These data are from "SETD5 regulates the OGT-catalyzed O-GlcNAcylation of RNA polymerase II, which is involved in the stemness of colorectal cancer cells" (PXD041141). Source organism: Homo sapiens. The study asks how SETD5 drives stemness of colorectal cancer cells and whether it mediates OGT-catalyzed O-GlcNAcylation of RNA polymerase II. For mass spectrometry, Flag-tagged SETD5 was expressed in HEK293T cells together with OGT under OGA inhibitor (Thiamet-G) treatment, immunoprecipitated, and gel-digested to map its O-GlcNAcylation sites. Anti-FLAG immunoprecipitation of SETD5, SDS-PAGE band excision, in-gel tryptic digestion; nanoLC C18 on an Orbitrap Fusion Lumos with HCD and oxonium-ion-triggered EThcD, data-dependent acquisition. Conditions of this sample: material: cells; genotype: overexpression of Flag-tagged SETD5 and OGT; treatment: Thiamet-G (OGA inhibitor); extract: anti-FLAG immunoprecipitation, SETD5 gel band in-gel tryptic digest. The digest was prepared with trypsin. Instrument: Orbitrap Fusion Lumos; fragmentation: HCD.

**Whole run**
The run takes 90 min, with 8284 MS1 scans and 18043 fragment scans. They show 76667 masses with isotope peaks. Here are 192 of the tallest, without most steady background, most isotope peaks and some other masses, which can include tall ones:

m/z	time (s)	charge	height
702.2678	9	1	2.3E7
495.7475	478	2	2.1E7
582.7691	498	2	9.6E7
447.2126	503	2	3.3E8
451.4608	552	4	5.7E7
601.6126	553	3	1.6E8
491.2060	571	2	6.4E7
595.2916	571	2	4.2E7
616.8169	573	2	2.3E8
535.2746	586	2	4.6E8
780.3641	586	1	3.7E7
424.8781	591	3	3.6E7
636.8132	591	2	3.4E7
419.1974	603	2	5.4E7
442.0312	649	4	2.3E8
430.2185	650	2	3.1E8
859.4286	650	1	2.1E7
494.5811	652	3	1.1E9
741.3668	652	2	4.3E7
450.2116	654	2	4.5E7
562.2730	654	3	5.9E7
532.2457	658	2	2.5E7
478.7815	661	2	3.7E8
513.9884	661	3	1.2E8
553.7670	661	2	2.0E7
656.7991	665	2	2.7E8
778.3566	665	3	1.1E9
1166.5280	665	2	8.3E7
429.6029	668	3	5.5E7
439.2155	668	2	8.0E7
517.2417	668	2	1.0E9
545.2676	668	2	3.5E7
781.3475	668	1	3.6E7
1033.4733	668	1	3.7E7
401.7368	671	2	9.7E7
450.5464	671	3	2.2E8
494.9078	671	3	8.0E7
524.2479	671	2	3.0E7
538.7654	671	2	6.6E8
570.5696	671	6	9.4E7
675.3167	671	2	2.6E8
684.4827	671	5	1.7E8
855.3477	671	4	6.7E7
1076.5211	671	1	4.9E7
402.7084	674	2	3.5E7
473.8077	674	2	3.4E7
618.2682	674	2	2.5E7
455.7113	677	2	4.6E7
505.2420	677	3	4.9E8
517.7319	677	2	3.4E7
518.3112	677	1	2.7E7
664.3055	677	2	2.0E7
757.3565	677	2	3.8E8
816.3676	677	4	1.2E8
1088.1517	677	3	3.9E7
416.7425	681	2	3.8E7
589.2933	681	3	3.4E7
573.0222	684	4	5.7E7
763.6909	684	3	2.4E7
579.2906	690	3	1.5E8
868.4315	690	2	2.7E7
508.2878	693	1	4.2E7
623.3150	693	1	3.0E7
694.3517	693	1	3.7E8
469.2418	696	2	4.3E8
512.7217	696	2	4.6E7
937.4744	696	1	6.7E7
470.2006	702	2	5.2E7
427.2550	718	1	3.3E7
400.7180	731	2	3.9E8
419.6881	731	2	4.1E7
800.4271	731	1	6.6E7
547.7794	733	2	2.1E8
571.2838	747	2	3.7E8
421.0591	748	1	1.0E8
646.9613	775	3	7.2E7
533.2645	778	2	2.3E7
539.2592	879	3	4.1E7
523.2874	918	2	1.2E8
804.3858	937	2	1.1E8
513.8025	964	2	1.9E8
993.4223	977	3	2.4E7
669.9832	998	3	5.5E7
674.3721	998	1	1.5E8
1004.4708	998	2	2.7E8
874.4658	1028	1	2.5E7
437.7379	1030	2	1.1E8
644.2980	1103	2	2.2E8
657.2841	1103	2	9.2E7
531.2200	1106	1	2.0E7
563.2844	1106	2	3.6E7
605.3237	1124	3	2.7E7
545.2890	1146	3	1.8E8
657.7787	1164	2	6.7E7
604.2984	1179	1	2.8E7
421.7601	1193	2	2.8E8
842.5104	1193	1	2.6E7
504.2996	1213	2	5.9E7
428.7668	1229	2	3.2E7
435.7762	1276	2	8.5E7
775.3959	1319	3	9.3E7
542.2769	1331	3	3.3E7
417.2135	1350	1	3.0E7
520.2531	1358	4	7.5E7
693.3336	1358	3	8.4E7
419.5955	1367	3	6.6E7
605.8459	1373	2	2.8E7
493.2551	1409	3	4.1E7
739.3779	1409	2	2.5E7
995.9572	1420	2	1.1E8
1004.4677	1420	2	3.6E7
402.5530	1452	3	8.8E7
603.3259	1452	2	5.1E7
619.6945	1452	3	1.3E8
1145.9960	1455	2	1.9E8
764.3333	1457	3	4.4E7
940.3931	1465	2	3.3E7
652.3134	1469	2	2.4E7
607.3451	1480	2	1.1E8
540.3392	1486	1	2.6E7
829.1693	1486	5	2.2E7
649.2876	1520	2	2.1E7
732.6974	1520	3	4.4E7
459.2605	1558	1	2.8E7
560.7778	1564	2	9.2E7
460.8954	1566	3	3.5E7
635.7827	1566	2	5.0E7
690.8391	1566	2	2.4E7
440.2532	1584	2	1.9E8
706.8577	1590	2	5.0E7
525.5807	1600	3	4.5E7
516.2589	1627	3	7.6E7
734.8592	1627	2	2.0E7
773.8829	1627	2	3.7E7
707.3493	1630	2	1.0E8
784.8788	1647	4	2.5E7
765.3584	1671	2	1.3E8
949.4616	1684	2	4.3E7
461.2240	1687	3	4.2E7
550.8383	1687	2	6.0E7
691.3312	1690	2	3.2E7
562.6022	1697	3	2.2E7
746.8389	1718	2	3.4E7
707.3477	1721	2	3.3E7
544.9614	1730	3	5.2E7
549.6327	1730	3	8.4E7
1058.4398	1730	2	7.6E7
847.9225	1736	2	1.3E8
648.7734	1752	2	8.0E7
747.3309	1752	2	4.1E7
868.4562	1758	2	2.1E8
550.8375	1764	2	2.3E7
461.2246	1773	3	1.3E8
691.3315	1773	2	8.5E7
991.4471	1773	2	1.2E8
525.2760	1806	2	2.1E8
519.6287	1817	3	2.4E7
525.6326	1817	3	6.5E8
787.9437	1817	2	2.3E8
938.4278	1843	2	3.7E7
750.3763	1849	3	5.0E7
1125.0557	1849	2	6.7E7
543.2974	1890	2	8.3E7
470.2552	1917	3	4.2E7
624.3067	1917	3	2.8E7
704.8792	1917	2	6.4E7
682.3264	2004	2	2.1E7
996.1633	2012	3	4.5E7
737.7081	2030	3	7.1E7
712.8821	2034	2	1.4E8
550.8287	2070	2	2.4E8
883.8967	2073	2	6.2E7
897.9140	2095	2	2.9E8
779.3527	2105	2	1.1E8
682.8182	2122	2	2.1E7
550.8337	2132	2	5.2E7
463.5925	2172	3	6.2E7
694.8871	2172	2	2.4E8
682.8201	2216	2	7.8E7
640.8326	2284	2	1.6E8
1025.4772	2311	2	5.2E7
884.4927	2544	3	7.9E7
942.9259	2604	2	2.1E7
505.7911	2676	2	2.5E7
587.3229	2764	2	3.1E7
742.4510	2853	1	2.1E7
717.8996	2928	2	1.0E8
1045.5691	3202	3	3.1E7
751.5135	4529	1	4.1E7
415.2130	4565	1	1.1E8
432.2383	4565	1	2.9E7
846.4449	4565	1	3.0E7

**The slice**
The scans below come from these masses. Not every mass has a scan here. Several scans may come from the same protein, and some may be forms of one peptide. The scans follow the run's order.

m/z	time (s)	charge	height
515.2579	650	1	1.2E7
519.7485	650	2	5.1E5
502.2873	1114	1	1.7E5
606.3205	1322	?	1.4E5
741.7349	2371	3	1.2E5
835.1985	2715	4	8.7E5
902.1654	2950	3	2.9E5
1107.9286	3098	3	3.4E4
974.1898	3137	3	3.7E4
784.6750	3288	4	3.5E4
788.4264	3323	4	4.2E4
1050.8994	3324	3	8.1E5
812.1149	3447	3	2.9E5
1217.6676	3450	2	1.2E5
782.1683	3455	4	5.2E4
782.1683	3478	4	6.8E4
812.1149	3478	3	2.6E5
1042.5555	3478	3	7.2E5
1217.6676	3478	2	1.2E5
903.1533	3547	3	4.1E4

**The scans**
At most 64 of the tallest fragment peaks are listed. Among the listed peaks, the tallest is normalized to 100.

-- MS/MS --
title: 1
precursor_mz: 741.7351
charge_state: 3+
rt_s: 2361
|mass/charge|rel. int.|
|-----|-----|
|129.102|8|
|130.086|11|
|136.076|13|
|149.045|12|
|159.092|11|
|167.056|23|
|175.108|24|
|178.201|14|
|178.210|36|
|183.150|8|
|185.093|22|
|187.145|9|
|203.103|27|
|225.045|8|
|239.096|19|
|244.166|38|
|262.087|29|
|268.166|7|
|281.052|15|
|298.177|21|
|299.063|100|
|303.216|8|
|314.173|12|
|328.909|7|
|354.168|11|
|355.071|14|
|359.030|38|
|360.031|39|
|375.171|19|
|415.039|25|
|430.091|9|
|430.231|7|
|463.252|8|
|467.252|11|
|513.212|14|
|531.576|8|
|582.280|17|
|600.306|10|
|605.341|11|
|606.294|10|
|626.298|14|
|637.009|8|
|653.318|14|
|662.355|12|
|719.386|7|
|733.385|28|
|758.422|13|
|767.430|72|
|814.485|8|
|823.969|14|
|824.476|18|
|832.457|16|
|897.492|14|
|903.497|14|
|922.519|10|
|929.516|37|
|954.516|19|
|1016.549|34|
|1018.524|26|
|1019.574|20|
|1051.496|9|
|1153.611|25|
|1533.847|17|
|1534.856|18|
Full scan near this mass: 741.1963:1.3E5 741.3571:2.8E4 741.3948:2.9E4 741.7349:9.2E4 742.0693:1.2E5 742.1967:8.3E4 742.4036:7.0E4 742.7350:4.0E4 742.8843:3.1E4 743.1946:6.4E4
Annotated peaks: 244.166 -> y2 +PK, 606.294 -> y5 +C[Carbamidomethyl]TT, 719.386 -> y6 +I, 832.457 -> y7 +L, 929.516 -> y8 +P, 1016.549 -> y9 +S, 1153.611 -> y10 +H, 1533.847 -> y14, 767.430 -> y14^2, 823.969 -> y15^2 +L, 897.492 -> y16^2 +M[Oxidation], 954.516 -> y17^2 +N, 203.103 -> b2 +TT, 430.231 -> b4 +LN, 129.102 -> y1-H2O, 130.086 -> y1-NH3, 758.422 -> y14-H2O^2, 922.519 -> y17-CH4SO^2, 185.093 -> b2-H2O, 298.177 -> b3-H2O, 175.108 -> a2, 268.166 -> internal LPG, 375.171 -> internal LNM[Oxidation], 605.341 -> internal PGLIHS, 824.476 -> y15^2+i, 1534.856 -> y14+i
Rank 1: TTLNM[Oxidation]LPGLIHSPLIC[Carbamidomethyl]TTPK 99%
From: Histone-lysine N-methyltransferase SETD5 (SETD5, Q9C0A6)

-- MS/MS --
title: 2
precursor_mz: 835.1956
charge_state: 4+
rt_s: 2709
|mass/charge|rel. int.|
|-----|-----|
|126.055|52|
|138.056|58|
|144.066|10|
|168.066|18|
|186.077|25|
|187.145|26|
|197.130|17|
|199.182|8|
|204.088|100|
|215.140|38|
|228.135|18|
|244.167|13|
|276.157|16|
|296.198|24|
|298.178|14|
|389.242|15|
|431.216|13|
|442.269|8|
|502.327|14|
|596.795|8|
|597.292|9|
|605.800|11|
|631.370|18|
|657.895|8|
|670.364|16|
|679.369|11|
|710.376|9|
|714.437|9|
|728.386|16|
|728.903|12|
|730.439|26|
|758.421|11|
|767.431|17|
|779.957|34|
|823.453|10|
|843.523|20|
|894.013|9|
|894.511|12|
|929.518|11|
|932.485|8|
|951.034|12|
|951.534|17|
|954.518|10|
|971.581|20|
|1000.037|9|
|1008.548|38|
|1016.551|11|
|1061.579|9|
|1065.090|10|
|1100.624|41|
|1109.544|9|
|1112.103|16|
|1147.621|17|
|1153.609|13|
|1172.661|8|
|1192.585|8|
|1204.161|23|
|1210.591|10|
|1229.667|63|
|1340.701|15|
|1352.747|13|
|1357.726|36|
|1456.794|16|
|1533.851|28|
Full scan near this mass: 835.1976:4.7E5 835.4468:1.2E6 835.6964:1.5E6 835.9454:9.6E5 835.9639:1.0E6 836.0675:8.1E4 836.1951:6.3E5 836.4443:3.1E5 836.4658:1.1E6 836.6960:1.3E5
Annotated peaks: -
Rank 1: none found

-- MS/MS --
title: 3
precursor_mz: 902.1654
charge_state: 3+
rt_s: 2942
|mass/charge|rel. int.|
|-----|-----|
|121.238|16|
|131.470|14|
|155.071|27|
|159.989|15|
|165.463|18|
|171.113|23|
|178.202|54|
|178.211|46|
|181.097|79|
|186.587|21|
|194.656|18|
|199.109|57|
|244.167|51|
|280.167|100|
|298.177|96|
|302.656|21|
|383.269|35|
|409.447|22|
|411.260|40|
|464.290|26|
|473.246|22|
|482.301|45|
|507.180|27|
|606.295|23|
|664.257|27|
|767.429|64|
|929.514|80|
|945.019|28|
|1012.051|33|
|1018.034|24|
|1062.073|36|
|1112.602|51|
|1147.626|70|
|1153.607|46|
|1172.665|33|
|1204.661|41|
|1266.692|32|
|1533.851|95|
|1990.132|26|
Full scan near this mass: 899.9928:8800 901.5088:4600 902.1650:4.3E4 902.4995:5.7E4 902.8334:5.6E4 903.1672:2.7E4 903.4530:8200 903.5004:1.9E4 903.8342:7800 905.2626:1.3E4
Relative to scan 1, this peptide measures about 481.29 Da heavier. Shared peaks include that scan's y2, y5, y8, y10, y14 and y14^2.
Annotated peaks: 244.167 -> y2 +PK, 606.295 -> y5 +C[Carbamidomethyl]TT, 929.514 -> y8 +PLI, 1153.607 -> y10 +HS, 1266.692 -> y11 +I, 1533.851 -> y14 +PGL, 767.429 -> y14^2, 1147.626 -> y21^2, 199.109 -> b2 +PT, 298.177 -> b3 +V, 411.260 -> b4 +L, 482.301 -> b5 +A, 181.097 -> b2-H2O, 280.167 -> b3-H2O, 464.290 -> b5-H2O, 171.113 -> a2, 383.269 -> a4
Rank 1: PTVLATTLNM[Oxidation]LPGLIHSPLIC[Carbamidomethyl]TTPK 90%
From: Histone-lysine N-methyltransferase SETD5 (SETD5, Q9C0A6)

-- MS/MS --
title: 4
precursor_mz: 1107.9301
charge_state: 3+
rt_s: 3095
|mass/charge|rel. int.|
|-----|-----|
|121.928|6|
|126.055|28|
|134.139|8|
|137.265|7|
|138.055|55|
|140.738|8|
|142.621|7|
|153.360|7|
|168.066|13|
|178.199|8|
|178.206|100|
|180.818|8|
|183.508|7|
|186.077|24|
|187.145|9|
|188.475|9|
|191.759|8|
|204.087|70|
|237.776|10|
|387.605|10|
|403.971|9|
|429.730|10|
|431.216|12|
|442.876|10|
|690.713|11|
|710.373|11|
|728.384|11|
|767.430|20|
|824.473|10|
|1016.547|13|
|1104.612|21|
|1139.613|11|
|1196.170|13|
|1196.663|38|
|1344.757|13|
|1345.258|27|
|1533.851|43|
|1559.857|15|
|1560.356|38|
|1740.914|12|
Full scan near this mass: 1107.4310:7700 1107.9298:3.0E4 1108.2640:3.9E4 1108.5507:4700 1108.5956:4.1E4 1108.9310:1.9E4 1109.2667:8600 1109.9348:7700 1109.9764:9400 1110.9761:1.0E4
Annotated peaks: -
Rank 1: no confident match

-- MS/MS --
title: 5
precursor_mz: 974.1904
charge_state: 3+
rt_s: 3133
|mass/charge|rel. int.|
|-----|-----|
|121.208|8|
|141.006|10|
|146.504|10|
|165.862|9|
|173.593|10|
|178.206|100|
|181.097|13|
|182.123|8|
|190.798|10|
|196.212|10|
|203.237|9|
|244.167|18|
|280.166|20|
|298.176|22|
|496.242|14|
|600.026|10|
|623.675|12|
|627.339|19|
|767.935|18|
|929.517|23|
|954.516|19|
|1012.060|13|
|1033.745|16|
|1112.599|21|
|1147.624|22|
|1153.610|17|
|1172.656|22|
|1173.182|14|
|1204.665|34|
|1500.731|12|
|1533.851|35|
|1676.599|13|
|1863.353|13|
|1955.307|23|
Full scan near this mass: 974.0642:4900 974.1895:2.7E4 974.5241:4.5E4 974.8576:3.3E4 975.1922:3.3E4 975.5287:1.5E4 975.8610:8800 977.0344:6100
Compared with scan 3, this peptide measures about 216.07 Da heavier. Shared peaks include scan 3's y2, y8, y10, y14 and y21^2. Shifted by that mass: scan 3's b4 to 627.339 (b6 here).
Annotated peaks: 244.167 -> y2 +PK, 929.517 -> y8, 1153.610 -> y10 +HS, 1533.851 -> y14, 954.516 -> y17^2 +NM[Oxidation]L, 1147.624 -> y21^2, 627.339 -> b6, 496.242 -> b5-H2O, 280.166 -> internal PTV-H2O, 298.176 -> internal PTV
Rank 1: TDPTVLATTLNM[Oxidation]LPGLIHSPLIC[Carbamidomethyl]TTPK 60%
From: Histone-lysine N-methyltransferase SETD5 (SETD5, Q9C0A6), if the peptide is right

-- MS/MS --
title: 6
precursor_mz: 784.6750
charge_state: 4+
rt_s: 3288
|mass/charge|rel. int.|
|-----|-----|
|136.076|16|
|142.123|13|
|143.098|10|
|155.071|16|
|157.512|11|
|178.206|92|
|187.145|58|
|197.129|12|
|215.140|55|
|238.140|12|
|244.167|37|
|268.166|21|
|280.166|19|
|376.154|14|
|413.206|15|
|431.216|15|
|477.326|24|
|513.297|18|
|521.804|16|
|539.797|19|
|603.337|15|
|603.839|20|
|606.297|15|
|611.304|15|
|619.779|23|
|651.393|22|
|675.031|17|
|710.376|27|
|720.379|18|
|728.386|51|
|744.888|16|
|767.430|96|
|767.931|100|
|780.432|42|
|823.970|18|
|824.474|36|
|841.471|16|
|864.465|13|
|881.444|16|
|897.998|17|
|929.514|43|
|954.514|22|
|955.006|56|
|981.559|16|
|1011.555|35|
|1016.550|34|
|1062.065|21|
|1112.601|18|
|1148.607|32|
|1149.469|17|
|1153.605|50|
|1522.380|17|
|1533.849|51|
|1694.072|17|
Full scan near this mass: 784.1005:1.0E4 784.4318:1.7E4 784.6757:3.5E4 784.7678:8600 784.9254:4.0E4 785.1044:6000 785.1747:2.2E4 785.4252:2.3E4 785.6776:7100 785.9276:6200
Relative to scan 3, the neutral mass is about 431.20 Da heavier. Recurring here: scan 3's y2, y5, y8, y10, y14 and y14^2.
Annotated peaks: 244.167 -> y2 +PK, 606.297 -> y5 +C[Carbamidomethyl]TT, 929.514 -> y8 +PLI, 1016.550 -> y9 +S, 1153.605 -> y10 +H, 1533.849 -> y14, 767.430 -> y14^2, 823.970 -> y15^2 +L, 955.006 -> y17^2 +N[Deamidated]M[Oxidation], 1011.555 -> y18^2 +L, 1062.065 -> y19^2 +T, 1112.601 -> y20^2 +T, 215.140 -> b2 +IT, 431.216 -> b4 +TD, 728.386 -> b7 +PTV, 841.471 -> b8 +L, 197.129 -> b2-H2O, 413.206 -> b4-H2O, 611.304 -> b6-H2O, 710.376 -> b7-H2O, 187.145 -> a2, 268.166 -> internal LPG, 376.154 -> internal LN[Deamidated]M[Oxidation], 767.931 -> y14^2+i
Rank 1: ITTDPTVLATTLN[Deamidated]M[Oxidation]LPGLIHSPLIC[Carbamidomethyl]TTPK 85%
From: Histone-lysine N-methyltransferase SETD5 (SETD5, Q9C0A6)

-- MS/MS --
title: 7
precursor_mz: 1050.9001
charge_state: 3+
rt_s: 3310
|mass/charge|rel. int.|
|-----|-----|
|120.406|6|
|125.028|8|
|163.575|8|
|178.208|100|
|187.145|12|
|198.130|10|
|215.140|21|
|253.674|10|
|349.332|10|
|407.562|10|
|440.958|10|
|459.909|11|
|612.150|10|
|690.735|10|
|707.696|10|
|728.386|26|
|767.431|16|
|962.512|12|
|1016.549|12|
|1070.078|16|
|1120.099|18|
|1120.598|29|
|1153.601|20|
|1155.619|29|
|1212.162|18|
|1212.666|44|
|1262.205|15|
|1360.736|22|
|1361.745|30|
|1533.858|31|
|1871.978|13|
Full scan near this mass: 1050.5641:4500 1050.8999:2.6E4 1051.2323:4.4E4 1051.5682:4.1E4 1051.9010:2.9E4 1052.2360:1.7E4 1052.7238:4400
Annotated peaks: 1016.549 -> y9, 1153.601 -> y10 +H, 1533.858 -> y14, 767.431 -> y14^2, 962.512 -> y17^2 +NM[Dioxidation]L, 1120.099 -> y20^2 +TTL, 1155.619 -> y21^2 +A, 1212.162 -> y22^2 +L, 1360.736 -> y25^2 +PTV, 215.140 -> b2 +IT, 728.386 -> b7, 187.145 -> a2, 1120.598 -> y20^2+i, 1212.666 -> y22^2+i
Rank 1: ITTDPTVLATTLNM[Dioxidation]LPGLIHSPLIC[Carbamidomethyl]TTPK 40%
From: Histone-lysine N-methyltransferase SETD5 (SETD5, Q9C0A6), if the peptide is right

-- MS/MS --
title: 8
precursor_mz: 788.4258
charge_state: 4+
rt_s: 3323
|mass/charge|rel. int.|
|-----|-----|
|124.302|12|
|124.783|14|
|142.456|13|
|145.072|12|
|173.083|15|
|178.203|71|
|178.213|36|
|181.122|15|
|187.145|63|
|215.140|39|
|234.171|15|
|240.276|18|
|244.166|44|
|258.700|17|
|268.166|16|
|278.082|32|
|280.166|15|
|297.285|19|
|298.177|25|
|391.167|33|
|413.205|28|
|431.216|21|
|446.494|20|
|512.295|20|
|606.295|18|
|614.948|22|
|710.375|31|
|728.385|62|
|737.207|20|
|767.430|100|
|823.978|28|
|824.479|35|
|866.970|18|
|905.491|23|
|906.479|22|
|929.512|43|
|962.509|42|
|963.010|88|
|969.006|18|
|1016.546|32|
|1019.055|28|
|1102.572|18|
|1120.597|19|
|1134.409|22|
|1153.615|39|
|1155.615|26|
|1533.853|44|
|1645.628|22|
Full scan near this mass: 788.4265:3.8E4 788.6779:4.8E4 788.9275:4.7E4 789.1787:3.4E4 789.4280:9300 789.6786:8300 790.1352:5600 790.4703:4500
Compared with scan 6, the neutral mass is about 15.00 Da heavier. Recurring here: scan 6's y2, y5, y8, y9, y10, y14, y14^2 and y15^2. Moved by the same mass, divided by the ion's charge: scan 6's y17^2 to 962.509, y18^2 to 1019.055.
Annotated peaks: 244.166 -> y2 +PK, 606.295 -> y5 +C[Carbamidomethyl]TT, 929.512 -> y8 +PLI, 1016.546 -> y9 +S, 1153.615 -> y10 +H, 1533.853 -> y14, 767.430 -> y14^2, 823.978 -> y15^2 +L, 905.491 -> y16^2 +M[Dioxidation], 962.509 -> y17^2 +N, 1019.055 -> y18^2 +L, 1155.615 -> y21^2 +ATT, 215.140 -> b2 +IT, 431.216 -> b4 +TD, 728.385 -> b7 +PTV, 298.177 -> b3-H2O, 413.205 -> b4-H2O, 710.375 -> b7-H2O, 187.145 -> a2, 268.166 -> internal LPG, 278.082 -> internal NM[Dioxidation], 391.167 -> internal LNM[Dioxidation], 824.479 -> y15^2+i, 963.010 -> y17^2+i
Rank 1: ITTDPTVLATTLNM[Dioxidation]LPGLIHSPLIC[Carbamidomethyl]TTPK 90%
From: Histone-lysine N-methyltransferase SETD5 (SETD5, Q9C0A6)

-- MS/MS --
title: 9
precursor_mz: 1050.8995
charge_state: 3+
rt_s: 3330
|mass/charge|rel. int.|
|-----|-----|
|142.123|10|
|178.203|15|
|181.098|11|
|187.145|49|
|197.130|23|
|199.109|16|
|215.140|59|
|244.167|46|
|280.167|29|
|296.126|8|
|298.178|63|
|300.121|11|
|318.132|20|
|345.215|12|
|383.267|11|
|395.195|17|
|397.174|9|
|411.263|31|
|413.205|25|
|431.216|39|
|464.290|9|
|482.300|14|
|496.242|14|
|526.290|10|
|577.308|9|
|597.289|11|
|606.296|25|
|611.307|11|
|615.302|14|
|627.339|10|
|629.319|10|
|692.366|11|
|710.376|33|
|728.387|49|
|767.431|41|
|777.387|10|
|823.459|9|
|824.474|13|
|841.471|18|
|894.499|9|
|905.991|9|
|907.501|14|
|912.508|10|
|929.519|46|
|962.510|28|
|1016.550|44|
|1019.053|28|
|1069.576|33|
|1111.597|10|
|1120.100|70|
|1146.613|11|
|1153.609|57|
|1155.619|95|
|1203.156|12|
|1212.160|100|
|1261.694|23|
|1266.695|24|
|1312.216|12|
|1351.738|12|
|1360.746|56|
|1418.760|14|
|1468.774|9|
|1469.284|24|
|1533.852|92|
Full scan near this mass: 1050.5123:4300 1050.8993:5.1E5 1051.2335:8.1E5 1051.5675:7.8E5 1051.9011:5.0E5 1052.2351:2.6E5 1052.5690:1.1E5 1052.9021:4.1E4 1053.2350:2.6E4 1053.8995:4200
Same neutral mass as scan 8, at another charge and at about the same time. The peaks in common include scan 8's y8, y9, y10, y14, y14^2, y17^2, y18^2 and y21^2.
Annotated peaks: 244.167 -> y2 +PK, 345.215 -> y3 +T, 606.296 -> y5 +C[Carbamidomethyl]T, 929.519 -> y8 +PLI, 1016.550 -> y9 +S, 1153.609 -> y10 +H, 577.308 -> y10^2, 1266.695 -> y11 +I, 1533.852 -> y14 +PGL, 767.431 -> y14^2, 962.510 -> y17^2 +NM[Dioxidation]L, 1019.053 -> y18^2 +L, 1069.576 -> y19^2 +T, 1120.100 -> y20^2 +T, 1155.619 -> y21^2 +A, 1212.160 -> y22^2 +L, 1261.694 -> y23^2 +V, 1312.216 -> y24^2 +T, 1360.746 -> y25^2 +P, 1468.774 -> y27^2 +TD, 215.140 -> b2 +IT, 431.216 -> b4 +TD, 629.319 -> b6 +PT, 728.387 -> b7 +V, 841.471 -> b8 +L, 912.508 -> b9 +A, 1111.597 -> b21^2, 1146.613 -> y21-H2O^2, 1203.156 -> y22-H2O^2, 1351.738 -> y25-H2O^2, 197.130 -> b2-H2O, 298.178 -> b3-H2O, 413.205 -> b4-H2O, 611.307 -> b6-H2O, 710.376 -> b7-H2O, 823.459 -> b8-H2O, 894.499 -> b9-H2O, 187.145 -> a2, 181.098 -> internal PT-H2O, 199.109 -> internal PT, 300.121 -> internal TTD-H2O, 318.132 -> internal TTD, 411.263 -> internal PTVL, 482.300 -> internal PTVLA, 1469.284 -> y27^2+i
Rank 1: ITTDPTVLATTLNM[Dioxidation]LPGLIHSPLIC[Carbamidomethyl]TTPK 85%
From: Histone-lysine N-methyltransferase SETD5 (SETD5, Q9C0A6)

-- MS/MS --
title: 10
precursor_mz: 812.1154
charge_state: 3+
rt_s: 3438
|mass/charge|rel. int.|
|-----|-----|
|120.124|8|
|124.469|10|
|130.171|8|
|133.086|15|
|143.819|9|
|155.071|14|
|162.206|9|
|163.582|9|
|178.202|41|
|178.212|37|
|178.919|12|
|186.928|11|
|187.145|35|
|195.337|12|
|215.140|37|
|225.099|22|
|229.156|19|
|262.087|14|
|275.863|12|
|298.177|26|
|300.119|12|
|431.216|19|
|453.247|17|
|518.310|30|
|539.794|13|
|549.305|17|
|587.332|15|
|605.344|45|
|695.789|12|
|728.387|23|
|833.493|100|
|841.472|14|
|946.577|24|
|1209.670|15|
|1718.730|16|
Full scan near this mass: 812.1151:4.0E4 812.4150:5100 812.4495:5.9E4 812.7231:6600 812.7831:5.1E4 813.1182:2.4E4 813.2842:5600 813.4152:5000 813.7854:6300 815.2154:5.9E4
Relative to scan 6, this peptide measures about 701.35 Da lighter. Recurring here: that scan's b2, b4, b7 and b8.
Annotated peaks: 229.156 -> y2 +PL, 453.247 -> y4 +HS, 833.493 -> y8, 946.577 -> y9 +L, 215.140 -> b2 +IT, 431.216 -> b4 +TD, 728.387 -> b7 +PTV, 841.472 -> b8 +L, 298.177 -> b3-H2O, 1209.670 -> b12-H2O, 187.145 -> a2, 225.099 -> internal HS, 262.087 -> internal NM[Oxidation], 518.310 -> internal PGLIH, 605.344 -> internal PGLIHS
Rank 1: ITTDPTVLATTLNM[Oxidation]LPGLIHSPL 90%
From: Histone-lysine N-methyltransferase SETD5 (SETD5, Q9C0A6)

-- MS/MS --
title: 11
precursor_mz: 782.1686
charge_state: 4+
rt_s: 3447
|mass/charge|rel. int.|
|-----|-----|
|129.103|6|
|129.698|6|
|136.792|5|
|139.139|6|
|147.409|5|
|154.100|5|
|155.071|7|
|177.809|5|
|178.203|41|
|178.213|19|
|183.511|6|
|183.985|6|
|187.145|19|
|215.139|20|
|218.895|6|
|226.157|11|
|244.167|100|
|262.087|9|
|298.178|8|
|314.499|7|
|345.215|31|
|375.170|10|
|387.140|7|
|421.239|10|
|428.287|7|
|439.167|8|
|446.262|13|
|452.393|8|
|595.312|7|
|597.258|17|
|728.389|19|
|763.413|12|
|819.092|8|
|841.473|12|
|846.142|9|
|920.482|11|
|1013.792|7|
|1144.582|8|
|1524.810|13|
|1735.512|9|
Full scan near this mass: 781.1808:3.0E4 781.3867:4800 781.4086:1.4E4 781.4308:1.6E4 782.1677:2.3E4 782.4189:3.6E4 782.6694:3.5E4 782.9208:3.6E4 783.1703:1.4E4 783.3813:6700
Annotated peaks: 244.167 -> y2 +PK, 345.215 -> y3 +T, 446.262 -> y4 +T, 597.258 -> y5 +C[Trioxidation], 920.482 -> y8 +PLI, 1144.582 -> y10 +HS, 1524.810 -> y14, 215.139 -> b2 +IT, 728.389 -> b7, 841.473 -> b8 +L, 129.103 -> y1-H2O, 226.157 -> y2-H2O, 298.178 -> b3-H2O, 187.145 -> a2, 262.087 -> internal NM[Oxidation], 375.170 -> internal LNM[Oxidation]
Rank 1: ITTDPTVLATTLNM[Oxidation]LPGLIHSPLIC[Trioxidation]TTPK 40%
From: Histone-lysine N-methyltransferase SETD5 (SETD5, Q9C0A6), if the peptide is right

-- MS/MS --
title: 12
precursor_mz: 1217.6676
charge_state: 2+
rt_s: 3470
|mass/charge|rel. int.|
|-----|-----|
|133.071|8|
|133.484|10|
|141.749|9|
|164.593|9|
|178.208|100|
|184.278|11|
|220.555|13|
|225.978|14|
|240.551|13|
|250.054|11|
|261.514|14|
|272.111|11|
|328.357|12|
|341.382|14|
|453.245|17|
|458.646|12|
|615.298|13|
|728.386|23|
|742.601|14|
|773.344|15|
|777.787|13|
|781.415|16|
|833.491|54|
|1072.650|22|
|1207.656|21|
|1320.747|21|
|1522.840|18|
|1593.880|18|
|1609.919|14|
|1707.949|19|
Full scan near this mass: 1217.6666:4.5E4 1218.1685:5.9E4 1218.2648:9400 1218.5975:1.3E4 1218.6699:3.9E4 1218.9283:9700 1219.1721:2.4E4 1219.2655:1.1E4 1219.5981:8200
The same neutral mass as scan 10, at another charge. The peaks in common include scan 10's b7, y4 and y8.
Annotated peaks: 453.245 -> y4, 833.491 -> y8, 1207.656 -> y11 +NM[Oxidation]L, 1320.747 -> y12 +L, 1522.840 -> y14 +TT, 1593.880 -> y15 +A, 728.386 -> b7
Rank 1: ITTDPTVLATTLNM[Oxidation]LPGLIHSPL 90%
From: Histone-lysine N-methyltransferase SETD5 (SETD5, Q9C0A6)

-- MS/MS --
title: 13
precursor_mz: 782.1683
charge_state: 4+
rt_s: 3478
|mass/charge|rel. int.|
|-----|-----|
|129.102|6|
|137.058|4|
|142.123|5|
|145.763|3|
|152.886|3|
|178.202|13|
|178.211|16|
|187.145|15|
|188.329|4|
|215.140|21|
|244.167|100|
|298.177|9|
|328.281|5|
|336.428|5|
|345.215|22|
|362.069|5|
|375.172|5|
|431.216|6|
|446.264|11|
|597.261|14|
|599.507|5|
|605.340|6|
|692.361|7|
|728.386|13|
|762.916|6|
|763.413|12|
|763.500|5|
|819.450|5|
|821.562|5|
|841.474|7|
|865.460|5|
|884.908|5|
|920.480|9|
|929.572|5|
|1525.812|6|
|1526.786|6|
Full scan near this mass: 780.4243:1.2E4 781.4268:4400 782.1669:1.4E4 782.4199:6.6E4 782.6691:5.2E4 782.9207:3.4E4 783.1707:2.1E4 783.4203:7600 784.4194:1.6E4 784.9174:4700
Annotated peaks: 244.167 -> y2 +PK, 345.215 -> y3 +T, 446.264 -> y4 +T, 597.261 -> y5 +C[Trioxidation], 920.480 -> y8 +PLI, 762.916 -> y14^2, 819.450 -> y15^2 +L, 215.140 -> b2 +IT, 431.216 -> b4 +TD, 728.386 -> b7 +PTV, 841.474 -> b8 +L, 129.102 -> y1-H2O, 298.177 -> b3-H2O, 187.145 -> a2, 375.172 -> internal LNM[Oxidation], 605.340 -> internal PGLIHS
Rank 1: ITTDPTVLATTLNM[Oxidation]LPGLIHSPLIC[Trioxidation]TTPK 40%
From: Histone-lysine N-methyltransferase SETD5 (SETD5, Q9C0A6), if the peptide is right

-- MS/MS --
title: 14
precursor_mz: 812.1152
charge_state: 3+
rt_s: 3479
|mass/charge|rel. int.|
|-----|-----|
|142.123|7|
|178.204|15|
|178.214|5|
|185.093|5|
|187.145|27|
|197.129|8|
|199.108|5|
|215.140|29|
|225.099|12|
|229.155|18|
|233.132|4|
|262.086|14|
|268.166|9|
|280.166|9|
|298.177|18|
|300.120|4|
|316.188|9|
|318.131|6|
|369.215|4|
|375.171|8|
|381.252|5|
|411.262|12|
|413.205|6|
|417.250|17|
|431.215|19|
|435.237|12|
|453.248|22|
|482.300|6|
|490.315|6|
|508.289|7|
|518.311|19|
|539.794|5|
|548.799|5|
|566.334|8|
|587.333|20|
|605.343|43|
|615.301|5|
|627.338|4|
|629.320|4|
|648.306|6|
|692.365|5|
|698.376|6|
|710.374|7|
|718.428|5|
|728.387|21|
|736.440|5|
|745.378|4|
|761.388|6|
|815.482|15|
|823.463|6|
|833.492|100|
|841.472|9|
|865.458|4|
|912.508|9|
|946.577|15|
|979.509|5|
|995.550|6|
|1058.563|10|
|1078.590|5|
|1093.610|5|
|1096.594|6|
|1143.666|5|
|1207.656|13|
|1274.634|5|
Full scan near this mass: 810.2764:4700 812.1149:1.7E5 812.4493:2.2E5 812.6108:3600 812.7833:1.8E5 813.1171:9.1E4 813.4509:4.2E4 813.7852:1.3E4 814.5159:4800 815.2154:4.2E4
Same precursor as scan 10. Recurring here: that scan's b2, b4, b7, b8, y2, y4, y8 and y9.
Annotated peaks: 229.155 -> y2 +PL, 453.248 -> y4 +HS, 566.334 -> y5 +I, 736.440 -> y7 +GL, 833.492 -> y8 +P, 417.250 -> y8^2, 946.577 -> y9 +L, 1093.610 -> y10 +M[Oxidation], 1207.656 -> y11 +N, 215.140 -> b2 +IT, 316.188 -> b3 +T, 431.215 -> b4 +D, 629.320 -> b6 +PT, 728.387 -> b7 +V, 841.472 -> b8 +L, 912.508 -> b9 +A, 435.237 -> y4-H2O, 718.428 -> y7-H2O, 815.482 -> y8-H2O, 1143.666 -> y11-CH4SO, 197.129 -> b2-H2O, 298.177 -> b3-H2O, 413.205 -> b4-H2O, 710.374 -> b7-H2O, 823.463 -> b8-H2O, 995.550 -> b10-H2O, 1096.594 -> b11-H2O, 187.145 -> a2, 185.093 -> internal SP, 199.108 -> internal PT, 225.099 -> internal HS, 262.086 -> internal NM[Oxidation], 268.166 -> internal LPG, 300.120 -> internal TTD-H2O, 318.131 -> internal TTD, 375.171 -> internal LNM[Oxidation], 381.252 -> internal LPGL, 411.262 -> internal PTVL, 482.300 -> internal PTVLA, 518.311 -> internal PGLIH, 605.343 -> internal PGLIHS
Rank 1: ITTDPTVLATTLNM[Oxidation]LPGLIHSPL 99%
From: Histone-lysine N-methyltransferase SETD5 (SETD5, Q9C0A6)

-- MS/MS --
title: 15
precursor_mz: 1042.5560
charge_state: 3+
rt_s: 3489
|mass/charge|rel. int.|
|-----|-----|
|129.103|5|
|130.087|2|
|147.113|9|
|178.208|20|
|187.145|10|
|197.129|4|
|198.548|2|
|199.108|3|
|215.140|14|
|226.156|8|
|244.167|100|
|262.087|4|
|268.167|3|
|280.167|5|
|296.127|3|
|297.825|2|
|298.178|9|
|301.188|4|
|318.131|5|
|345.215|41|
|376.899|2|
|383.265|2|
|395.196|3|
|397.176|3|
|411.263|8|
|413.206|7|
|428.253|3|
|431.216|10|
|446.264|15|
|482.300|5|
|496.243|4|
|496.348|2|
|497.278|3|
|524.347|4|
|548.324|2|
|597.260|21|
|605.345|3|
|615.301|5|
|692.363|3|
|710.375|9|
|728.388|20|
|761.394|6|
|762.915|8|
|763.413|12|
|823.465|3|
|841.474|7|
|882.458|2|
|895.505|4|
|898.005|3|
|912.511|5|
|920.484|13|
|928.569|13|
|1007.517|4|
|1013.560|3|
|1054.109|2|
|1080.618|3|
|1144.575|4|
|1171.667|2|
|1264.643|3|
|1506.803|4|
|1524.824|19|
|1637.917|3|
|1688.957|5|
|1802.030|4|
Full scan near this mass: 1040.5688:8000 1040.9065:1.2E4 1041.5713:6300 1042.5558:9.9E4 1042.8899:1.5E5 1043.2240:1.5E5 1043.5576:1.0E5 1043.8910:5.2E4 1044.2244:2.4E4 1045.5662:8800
Relative to scan 6, this peptide measures about 10.02 Da lighter. The peaks in common include that scan's b2, b4, b7, b8 and y2.
Annotated peaks: 147.113 -> y1 +K, 244.167 -> y2 +P, 345.215 -> y3 +T, 446.264 -> y4 +T, 597.260 -> y5 +C[Trioxidation], 920.484 -> y8 +PLI, 1007.517 -> y9 +S, 1144.575 -> y10 +H, 1524.824 -> y14, 762.915 -> y14^2, 1637.917 -> y15 +L, 1506.803 -> y28^2, 215.140 -> b2 +IT, 431.216 -> b4 +TD, 728.388 -> b7 +PTV, 841.474 -> b8 +L, 912.511 -> b9 +A, 1013.560 -> b10 +T, 129.103 -> y1-H2O, 130.087 -> y1-NH3, 226.156 -> y2-H2O, 428.253 -> y4-H2O, 197.129 -> b2-H2O, 298.178 -> b3-H2O, 413.206 -> b4-H2O, 710.375 -> b7-H2O, 823.465 -> b8-H2O, 187.145 -> a2, 199.108 -> internal PT, 262.087 -> internal NM[Oxidation], 268.167 -> internal LPG, 318.131 -> internal TTD, 411.263 -> internal PTVL, 482.300 -> internal PTVLA, 605.345 -> internal PGLIHS, 763.413 -> y14^2+i
Rank 1: ITTDPTVLATTLNM[Oxidation]LPGLIHSPLIC[Trioxidation]TTPK 90%
From: Histone-lysine N-methyltransferase SETD5 (SETD5, Q9C0A6)

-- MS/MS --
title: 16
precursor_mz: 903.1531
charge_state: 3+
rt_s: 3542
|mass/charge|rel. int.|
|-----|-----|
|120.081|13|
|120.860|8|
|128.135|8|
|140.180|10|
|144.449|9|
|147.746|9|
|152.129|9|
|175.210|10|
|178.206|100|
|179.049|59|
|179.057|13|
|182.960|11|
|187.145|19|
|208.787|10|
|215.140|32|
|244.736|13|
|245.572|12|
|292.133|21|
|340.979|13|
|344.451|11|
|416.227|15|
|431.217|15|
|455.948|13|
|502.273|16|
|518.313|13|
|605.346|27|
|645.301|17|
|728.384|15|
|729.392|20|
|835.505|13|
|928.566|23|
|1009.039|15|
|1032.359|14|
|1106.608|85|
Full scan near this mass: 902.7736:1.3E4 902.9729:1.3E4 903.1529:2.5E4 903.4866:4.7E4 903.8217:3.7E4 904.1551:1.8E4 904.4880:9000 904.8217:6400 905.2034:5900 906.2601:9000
Compared with scan 10, the neutral mass is about 273.11 Da heavier. The peaks in common include that scan's b2, b4 and b7. Moved by the same mass: scan 10's y2 to 502.273 (y4 here), y8 to 1106.608 (y10 here).
Annotated peaks: 179.049 -> y1 +C[Carbamidomethyl], 292.133 -> y2 +I, 502.273 -> y4 +PL, 1106.608 -> y10, 215.140 -> b2 +IT, 431.217 -> b4 +TD, 728.384 -> b7 +PTV, 187.145 -> a2, 518.313 -> internal PGLIH, 605.346 -> internal PGLIHS
Rank 1: ITTDPTVLATTLNM[Oxidation]LPGLIHSPLIC[Carbamidomethyl] 90%
From: Histone-lysine N-methyltransferase SETD5 (SETD5, Q9C0A6)

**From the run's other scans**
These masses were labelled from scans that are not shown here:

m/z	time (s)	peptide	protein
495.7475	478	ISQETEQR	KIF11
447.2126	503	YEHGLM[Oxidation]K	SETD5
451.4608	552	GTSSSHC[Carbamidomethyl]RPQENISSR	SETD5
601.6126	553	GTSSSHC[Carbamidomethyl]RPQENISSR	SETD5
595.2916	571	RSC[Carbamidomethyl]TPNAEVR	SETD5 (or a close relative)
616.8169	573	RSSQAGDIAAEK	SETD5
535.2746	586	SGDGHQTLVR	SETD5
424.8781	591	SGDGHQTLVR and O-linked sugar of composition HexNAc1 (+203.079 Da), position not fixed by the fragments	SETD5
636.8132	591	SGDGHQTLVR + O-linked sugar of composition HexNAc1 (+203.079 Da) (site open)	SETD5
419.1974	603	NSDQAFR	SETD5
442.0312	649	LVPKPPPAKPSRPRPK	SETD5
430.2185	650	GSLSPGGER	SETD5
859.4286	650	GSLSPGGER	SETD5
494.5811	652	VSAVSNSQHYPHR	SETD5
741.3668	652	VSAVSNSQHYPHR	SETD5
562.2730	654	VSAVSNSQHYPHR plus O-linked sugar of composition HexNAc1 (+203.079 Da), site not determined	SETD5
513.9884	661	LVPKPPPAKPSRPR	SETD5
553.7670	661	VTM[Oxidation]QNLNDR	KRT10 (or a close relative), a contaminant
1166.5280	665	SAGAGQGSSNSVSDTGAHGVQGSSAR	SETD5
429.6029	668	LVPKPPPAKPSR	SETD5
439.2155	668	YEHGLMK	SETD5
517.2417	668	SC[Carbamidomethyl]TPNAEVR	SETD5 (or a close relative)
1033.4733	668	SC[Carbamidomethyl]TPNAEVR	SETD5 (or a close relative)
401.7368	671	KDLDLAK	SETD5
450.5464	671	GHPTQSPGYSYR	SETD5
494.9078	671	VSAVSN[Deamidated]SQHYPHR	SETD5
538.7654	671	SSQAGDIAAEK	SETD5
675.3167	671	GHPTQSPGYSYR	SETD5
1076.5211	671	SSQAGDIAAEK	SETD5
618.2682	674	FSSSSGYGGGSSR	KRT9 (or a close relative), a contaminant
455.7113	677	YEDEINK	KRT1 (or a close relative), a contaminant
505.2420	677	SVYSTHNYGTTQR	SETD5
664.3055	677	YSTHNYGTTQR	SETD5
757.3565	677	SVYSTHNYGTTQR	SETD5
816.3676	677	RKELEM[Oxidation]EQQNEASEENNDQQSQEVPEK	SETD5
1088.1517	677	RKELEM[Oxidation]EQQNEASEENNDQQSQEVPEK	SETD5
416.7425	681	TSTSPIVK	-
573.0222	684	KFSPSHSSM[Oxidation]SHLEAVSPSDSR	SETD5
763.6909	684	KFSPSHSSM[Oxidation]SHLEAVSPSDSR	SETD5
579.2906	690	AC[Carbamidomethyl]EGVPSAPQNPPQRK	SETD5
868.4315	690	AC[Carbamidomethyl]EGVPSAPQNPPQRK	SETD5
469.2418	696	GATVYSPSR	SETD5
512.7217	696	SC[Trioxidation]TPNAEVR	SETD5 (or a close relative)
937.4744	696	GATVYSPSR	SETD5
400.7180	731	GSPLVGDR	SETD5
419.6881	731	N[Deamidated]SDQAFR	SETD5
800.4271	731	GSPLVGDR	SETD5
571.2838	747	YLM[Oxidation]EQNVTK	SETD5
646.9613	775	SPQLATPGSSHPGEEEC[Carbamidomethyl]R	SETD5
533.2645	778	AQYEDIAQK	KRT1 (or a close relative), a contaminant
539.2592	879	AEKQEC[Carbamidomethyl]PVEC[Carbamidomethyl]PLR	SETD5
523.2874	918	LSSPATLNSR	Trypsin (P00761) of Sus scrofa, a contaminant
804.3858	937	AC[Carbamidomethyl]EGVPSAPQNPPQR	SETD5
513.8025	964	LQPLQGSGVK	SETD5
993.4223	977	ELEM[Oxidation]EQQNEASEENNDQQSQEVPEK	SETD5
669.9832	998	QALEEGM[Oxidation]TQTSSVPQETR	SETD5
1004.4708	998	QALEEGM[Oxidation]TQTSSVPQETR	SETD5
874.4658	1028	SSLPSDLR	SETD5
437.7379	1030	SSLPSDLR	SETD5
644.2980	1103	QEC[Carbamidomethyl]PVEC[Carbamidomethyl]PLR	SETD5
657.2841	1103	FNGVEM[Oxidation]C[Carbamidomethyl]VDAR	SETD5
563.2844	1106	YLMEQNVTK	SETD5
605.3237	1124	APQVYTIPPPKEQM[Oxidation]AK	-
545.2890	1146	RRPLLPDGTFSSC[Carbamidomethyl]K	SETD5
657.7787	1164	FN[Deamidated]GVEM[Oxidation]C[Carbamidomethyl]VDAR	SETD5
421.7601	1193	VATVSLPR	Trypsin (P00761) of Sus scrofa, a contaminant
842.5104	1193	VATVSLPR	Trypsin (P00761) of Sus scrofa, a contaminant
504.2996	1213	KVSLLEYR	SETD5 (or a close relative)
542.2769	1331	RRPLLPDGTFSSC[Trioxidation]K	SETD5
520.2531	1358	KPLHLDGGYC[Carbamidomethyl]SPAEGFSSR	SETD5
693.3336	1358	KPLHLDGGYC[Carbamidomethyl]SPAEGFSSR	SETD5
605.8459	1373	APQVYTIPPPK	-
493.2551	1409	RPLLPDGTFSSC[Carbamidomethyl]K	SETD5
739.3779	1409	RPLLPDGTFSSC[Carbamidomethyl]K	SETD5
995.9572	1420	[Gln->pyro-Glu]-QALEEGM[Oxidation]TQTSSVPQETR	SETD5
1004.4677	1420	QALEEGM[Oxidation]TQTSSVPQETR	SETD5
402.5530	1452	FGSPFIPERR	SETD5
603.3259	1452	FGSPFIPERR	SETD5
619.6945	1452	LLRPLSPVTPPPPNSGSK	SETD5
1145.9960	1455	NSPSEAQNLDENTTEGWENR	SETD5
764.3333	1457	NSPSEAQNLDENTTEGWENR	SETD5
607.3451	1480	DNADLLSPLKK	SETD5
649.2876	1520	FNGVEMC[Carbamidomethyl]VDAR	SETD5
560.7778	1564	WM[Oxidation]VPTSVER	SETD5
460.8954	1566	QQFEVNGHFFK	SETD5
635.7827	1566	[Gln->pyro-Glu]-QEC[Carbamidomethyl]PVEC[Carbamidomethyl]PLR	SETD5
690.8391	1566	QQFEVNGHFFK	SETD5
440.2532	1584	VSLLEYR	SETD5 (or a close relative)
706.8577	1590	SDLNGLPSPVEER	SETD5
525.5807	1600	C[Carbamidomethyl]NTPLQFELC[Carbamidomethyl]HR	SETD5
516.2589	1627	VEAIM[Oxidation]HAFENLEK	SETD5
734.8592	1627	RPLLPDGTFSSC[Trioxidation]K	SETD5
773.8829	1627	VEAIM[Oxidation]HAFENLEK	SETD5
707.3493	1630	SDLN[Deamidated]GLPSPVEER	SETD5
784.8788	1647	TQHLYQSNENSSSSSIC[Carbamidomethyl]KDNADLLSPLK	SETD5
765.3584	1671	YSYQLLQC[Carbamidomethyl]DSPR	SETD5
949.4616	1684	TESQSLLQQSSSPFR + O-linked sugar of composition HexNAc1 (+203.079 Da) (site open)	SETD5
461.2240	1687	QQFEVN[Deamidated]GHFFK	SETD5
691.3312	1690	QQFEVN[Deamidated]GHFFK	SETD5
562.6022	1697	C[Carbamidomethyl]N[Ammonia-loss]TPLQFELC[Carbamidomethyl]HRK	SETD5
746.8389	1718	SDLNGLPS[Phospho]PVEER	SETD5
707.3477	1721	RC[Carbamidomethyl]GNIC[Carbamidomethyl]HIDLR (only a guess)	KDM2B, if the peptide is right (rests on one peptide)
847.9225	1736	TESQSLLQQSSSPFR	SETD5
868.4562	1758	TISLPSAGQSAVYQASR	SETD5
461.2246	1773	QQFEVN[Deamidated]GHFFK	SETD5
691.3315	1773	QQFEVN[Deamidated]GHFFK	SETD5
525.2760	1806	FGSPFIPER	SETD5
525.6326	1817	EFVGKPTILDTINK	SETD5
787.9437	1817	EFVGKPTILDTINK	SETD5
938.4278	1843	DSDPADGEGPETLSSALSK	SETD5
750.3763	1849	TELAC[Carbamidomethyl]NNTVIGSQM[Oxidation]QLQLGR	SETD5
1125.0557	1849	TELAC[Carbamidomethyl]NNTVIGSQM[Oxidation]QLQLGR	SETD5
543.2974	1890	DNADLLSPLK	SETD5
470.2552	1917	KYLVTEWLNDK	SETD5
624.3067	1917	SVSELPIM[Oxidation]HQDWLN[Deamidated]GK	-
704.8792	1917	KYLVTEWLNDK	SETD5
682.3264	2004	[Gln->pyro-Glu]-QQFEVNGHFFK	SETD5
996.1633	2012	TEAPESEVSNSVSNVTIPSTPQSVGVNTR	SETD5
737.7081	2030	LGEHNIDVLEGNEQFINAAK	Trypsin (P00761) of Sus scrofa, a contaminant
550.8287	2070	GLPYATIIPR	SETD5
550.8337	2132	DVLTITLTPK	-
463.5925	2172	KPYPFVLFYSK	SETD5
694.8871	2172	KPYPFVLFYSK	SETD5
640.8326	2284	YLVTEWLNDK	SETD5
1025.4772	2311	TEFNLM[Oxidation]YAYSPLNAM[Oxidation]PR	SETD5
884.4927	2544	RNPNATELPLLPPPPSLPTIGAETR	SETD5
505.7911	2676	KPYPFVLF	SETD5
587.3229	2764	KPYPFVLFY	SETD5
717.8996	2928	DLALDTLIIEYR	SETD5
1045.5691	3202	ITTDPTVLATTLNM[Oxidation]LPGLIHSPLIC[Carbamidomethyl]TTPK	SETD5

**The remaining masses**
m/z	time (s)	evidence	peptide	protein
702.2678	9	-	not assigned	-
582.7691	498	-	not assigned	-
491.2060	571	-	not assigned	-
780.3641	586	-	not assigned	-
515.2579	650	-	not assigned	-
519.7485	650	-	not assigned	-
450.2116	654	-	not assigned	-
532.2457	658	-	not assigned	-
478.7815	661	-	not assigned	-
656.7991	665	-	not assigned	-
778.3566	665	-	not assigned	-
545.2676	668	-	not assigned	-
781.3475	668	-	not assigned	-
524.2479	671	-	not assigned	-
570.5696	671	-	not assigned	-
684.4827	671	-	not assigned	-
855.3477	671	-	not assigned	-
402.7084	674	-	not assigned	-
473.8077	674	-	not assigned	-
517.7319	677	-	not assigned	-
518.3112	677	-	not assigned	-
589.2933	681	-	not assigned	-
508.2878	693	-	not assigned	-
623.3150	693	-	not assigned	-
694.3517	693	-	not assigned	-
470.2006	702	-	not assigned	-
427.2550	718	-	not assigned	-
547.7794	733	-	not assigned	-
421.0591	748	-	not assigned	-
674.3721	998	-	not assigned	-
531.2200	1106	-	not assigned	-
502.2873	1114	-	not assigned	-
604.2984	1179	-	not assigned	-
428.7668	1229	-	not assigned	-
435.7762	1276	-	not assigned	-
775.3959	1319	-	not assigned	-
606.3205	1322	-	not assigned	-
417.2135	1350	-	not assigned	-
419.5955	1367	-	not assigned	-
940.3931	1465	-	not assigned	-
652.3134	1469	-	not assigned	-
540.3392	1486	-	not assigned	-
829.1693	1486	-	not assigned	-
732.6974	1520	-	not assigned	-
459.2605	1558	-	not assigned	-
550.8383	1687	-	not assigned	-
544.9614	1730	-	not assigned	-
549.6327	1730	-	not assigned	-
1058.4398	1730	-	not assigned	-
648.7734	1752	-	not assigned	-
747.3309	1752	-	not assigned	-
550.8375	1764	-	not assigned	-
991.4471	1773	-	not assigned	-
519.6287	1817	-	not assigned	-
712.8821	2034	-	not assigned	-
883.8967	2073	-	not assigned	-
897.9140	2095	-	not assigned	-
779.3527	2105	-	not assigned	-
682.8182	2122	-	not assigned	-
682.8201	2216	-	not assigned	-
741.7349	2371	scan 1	TTLNM[Oxidation]LPGLIHSPLIC[Carbamidomethyl]TTPK	SETD5
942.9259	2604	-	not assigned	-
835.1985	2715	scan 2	not assigned	-
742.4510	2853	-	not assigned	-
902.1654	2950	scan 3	PTVLATTLNM[Oxidation]LPGLIHSPLIC[Carbamidomethyl]TTPK	SETD5
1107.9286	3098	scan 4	not assigned	-
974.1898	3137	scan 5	TDPTVLATTLNM[Oxidation]LPGLIHSPLIC[Carbamidomethyl]TTPK (uncertain)	SETD5, if the peptide is right
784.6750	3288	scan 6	ITTDPTVLATTLN[Deamidated]M[Oxidation]LPGLIHSPLIC[Carbamidomethyl]TTPK	SETD5
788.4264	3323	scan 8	ITTDPTVLATTLNM[Dioxidation]LPGLIHSPLIC[Carbamidomethyl]TTPK	SETD5
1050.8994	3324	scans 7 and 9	ITTDPTVLATTLNM[Dioxidation]LPGLIHSPLIC[Carbamidomethyl]TTPK	SETD5
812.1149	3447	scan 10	ITTDPTVLATTLNM[Oxidation]LPGLIHSPL	SETD5
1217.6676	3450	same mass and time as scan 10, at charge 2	ITTDPTVLATTLNM[Oxidation]LPGLIHSPL	SETD5
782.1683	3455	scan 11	ITTDPTVLATTLNM[Oxidation]LPGLIHSPLIC[Trioxidation]TTPK (only a guess)	SETD5, if the peptide is right
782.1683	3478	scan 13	ITTDPTVLATTLNM[Oxidation]LPGLIHSPLIC[Trioxidation]TTPK (only a guess)	SETD5, if the peptide is right
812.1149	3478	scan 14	ITTDPTVLATTLNM[Oxidation]LPGLIHSPL	SETD5
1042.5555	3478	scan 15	ITTDPTVLATTLNM[Oxidation]LPGLIHSPLIC[Trioxidation]TTPK	SETD5
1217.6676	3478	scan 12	ITTDPTVLATTLNM[Oxidation]LPGLIHSPL	SETD5
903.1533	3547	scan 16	ITTDPTVLATTLNM[Oxidation]LPGLIHSPLIC[Carbamidomethyl]	SETD5
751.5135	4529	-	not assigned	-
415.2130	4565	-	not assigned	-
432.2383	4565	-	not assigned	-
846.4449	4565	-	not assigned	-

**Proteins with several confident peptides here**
- Scans 1, 3, 6, 8, 9, 10, 12, 14, 15 and 16: 5 peptides of Histone-lysine N-methyltransferase SETD5 (SETD5, Q9C0A6). These scans cover residues 725-753 of its 1442 residues. Scans 5, 7, 11 and 13 may belong here too.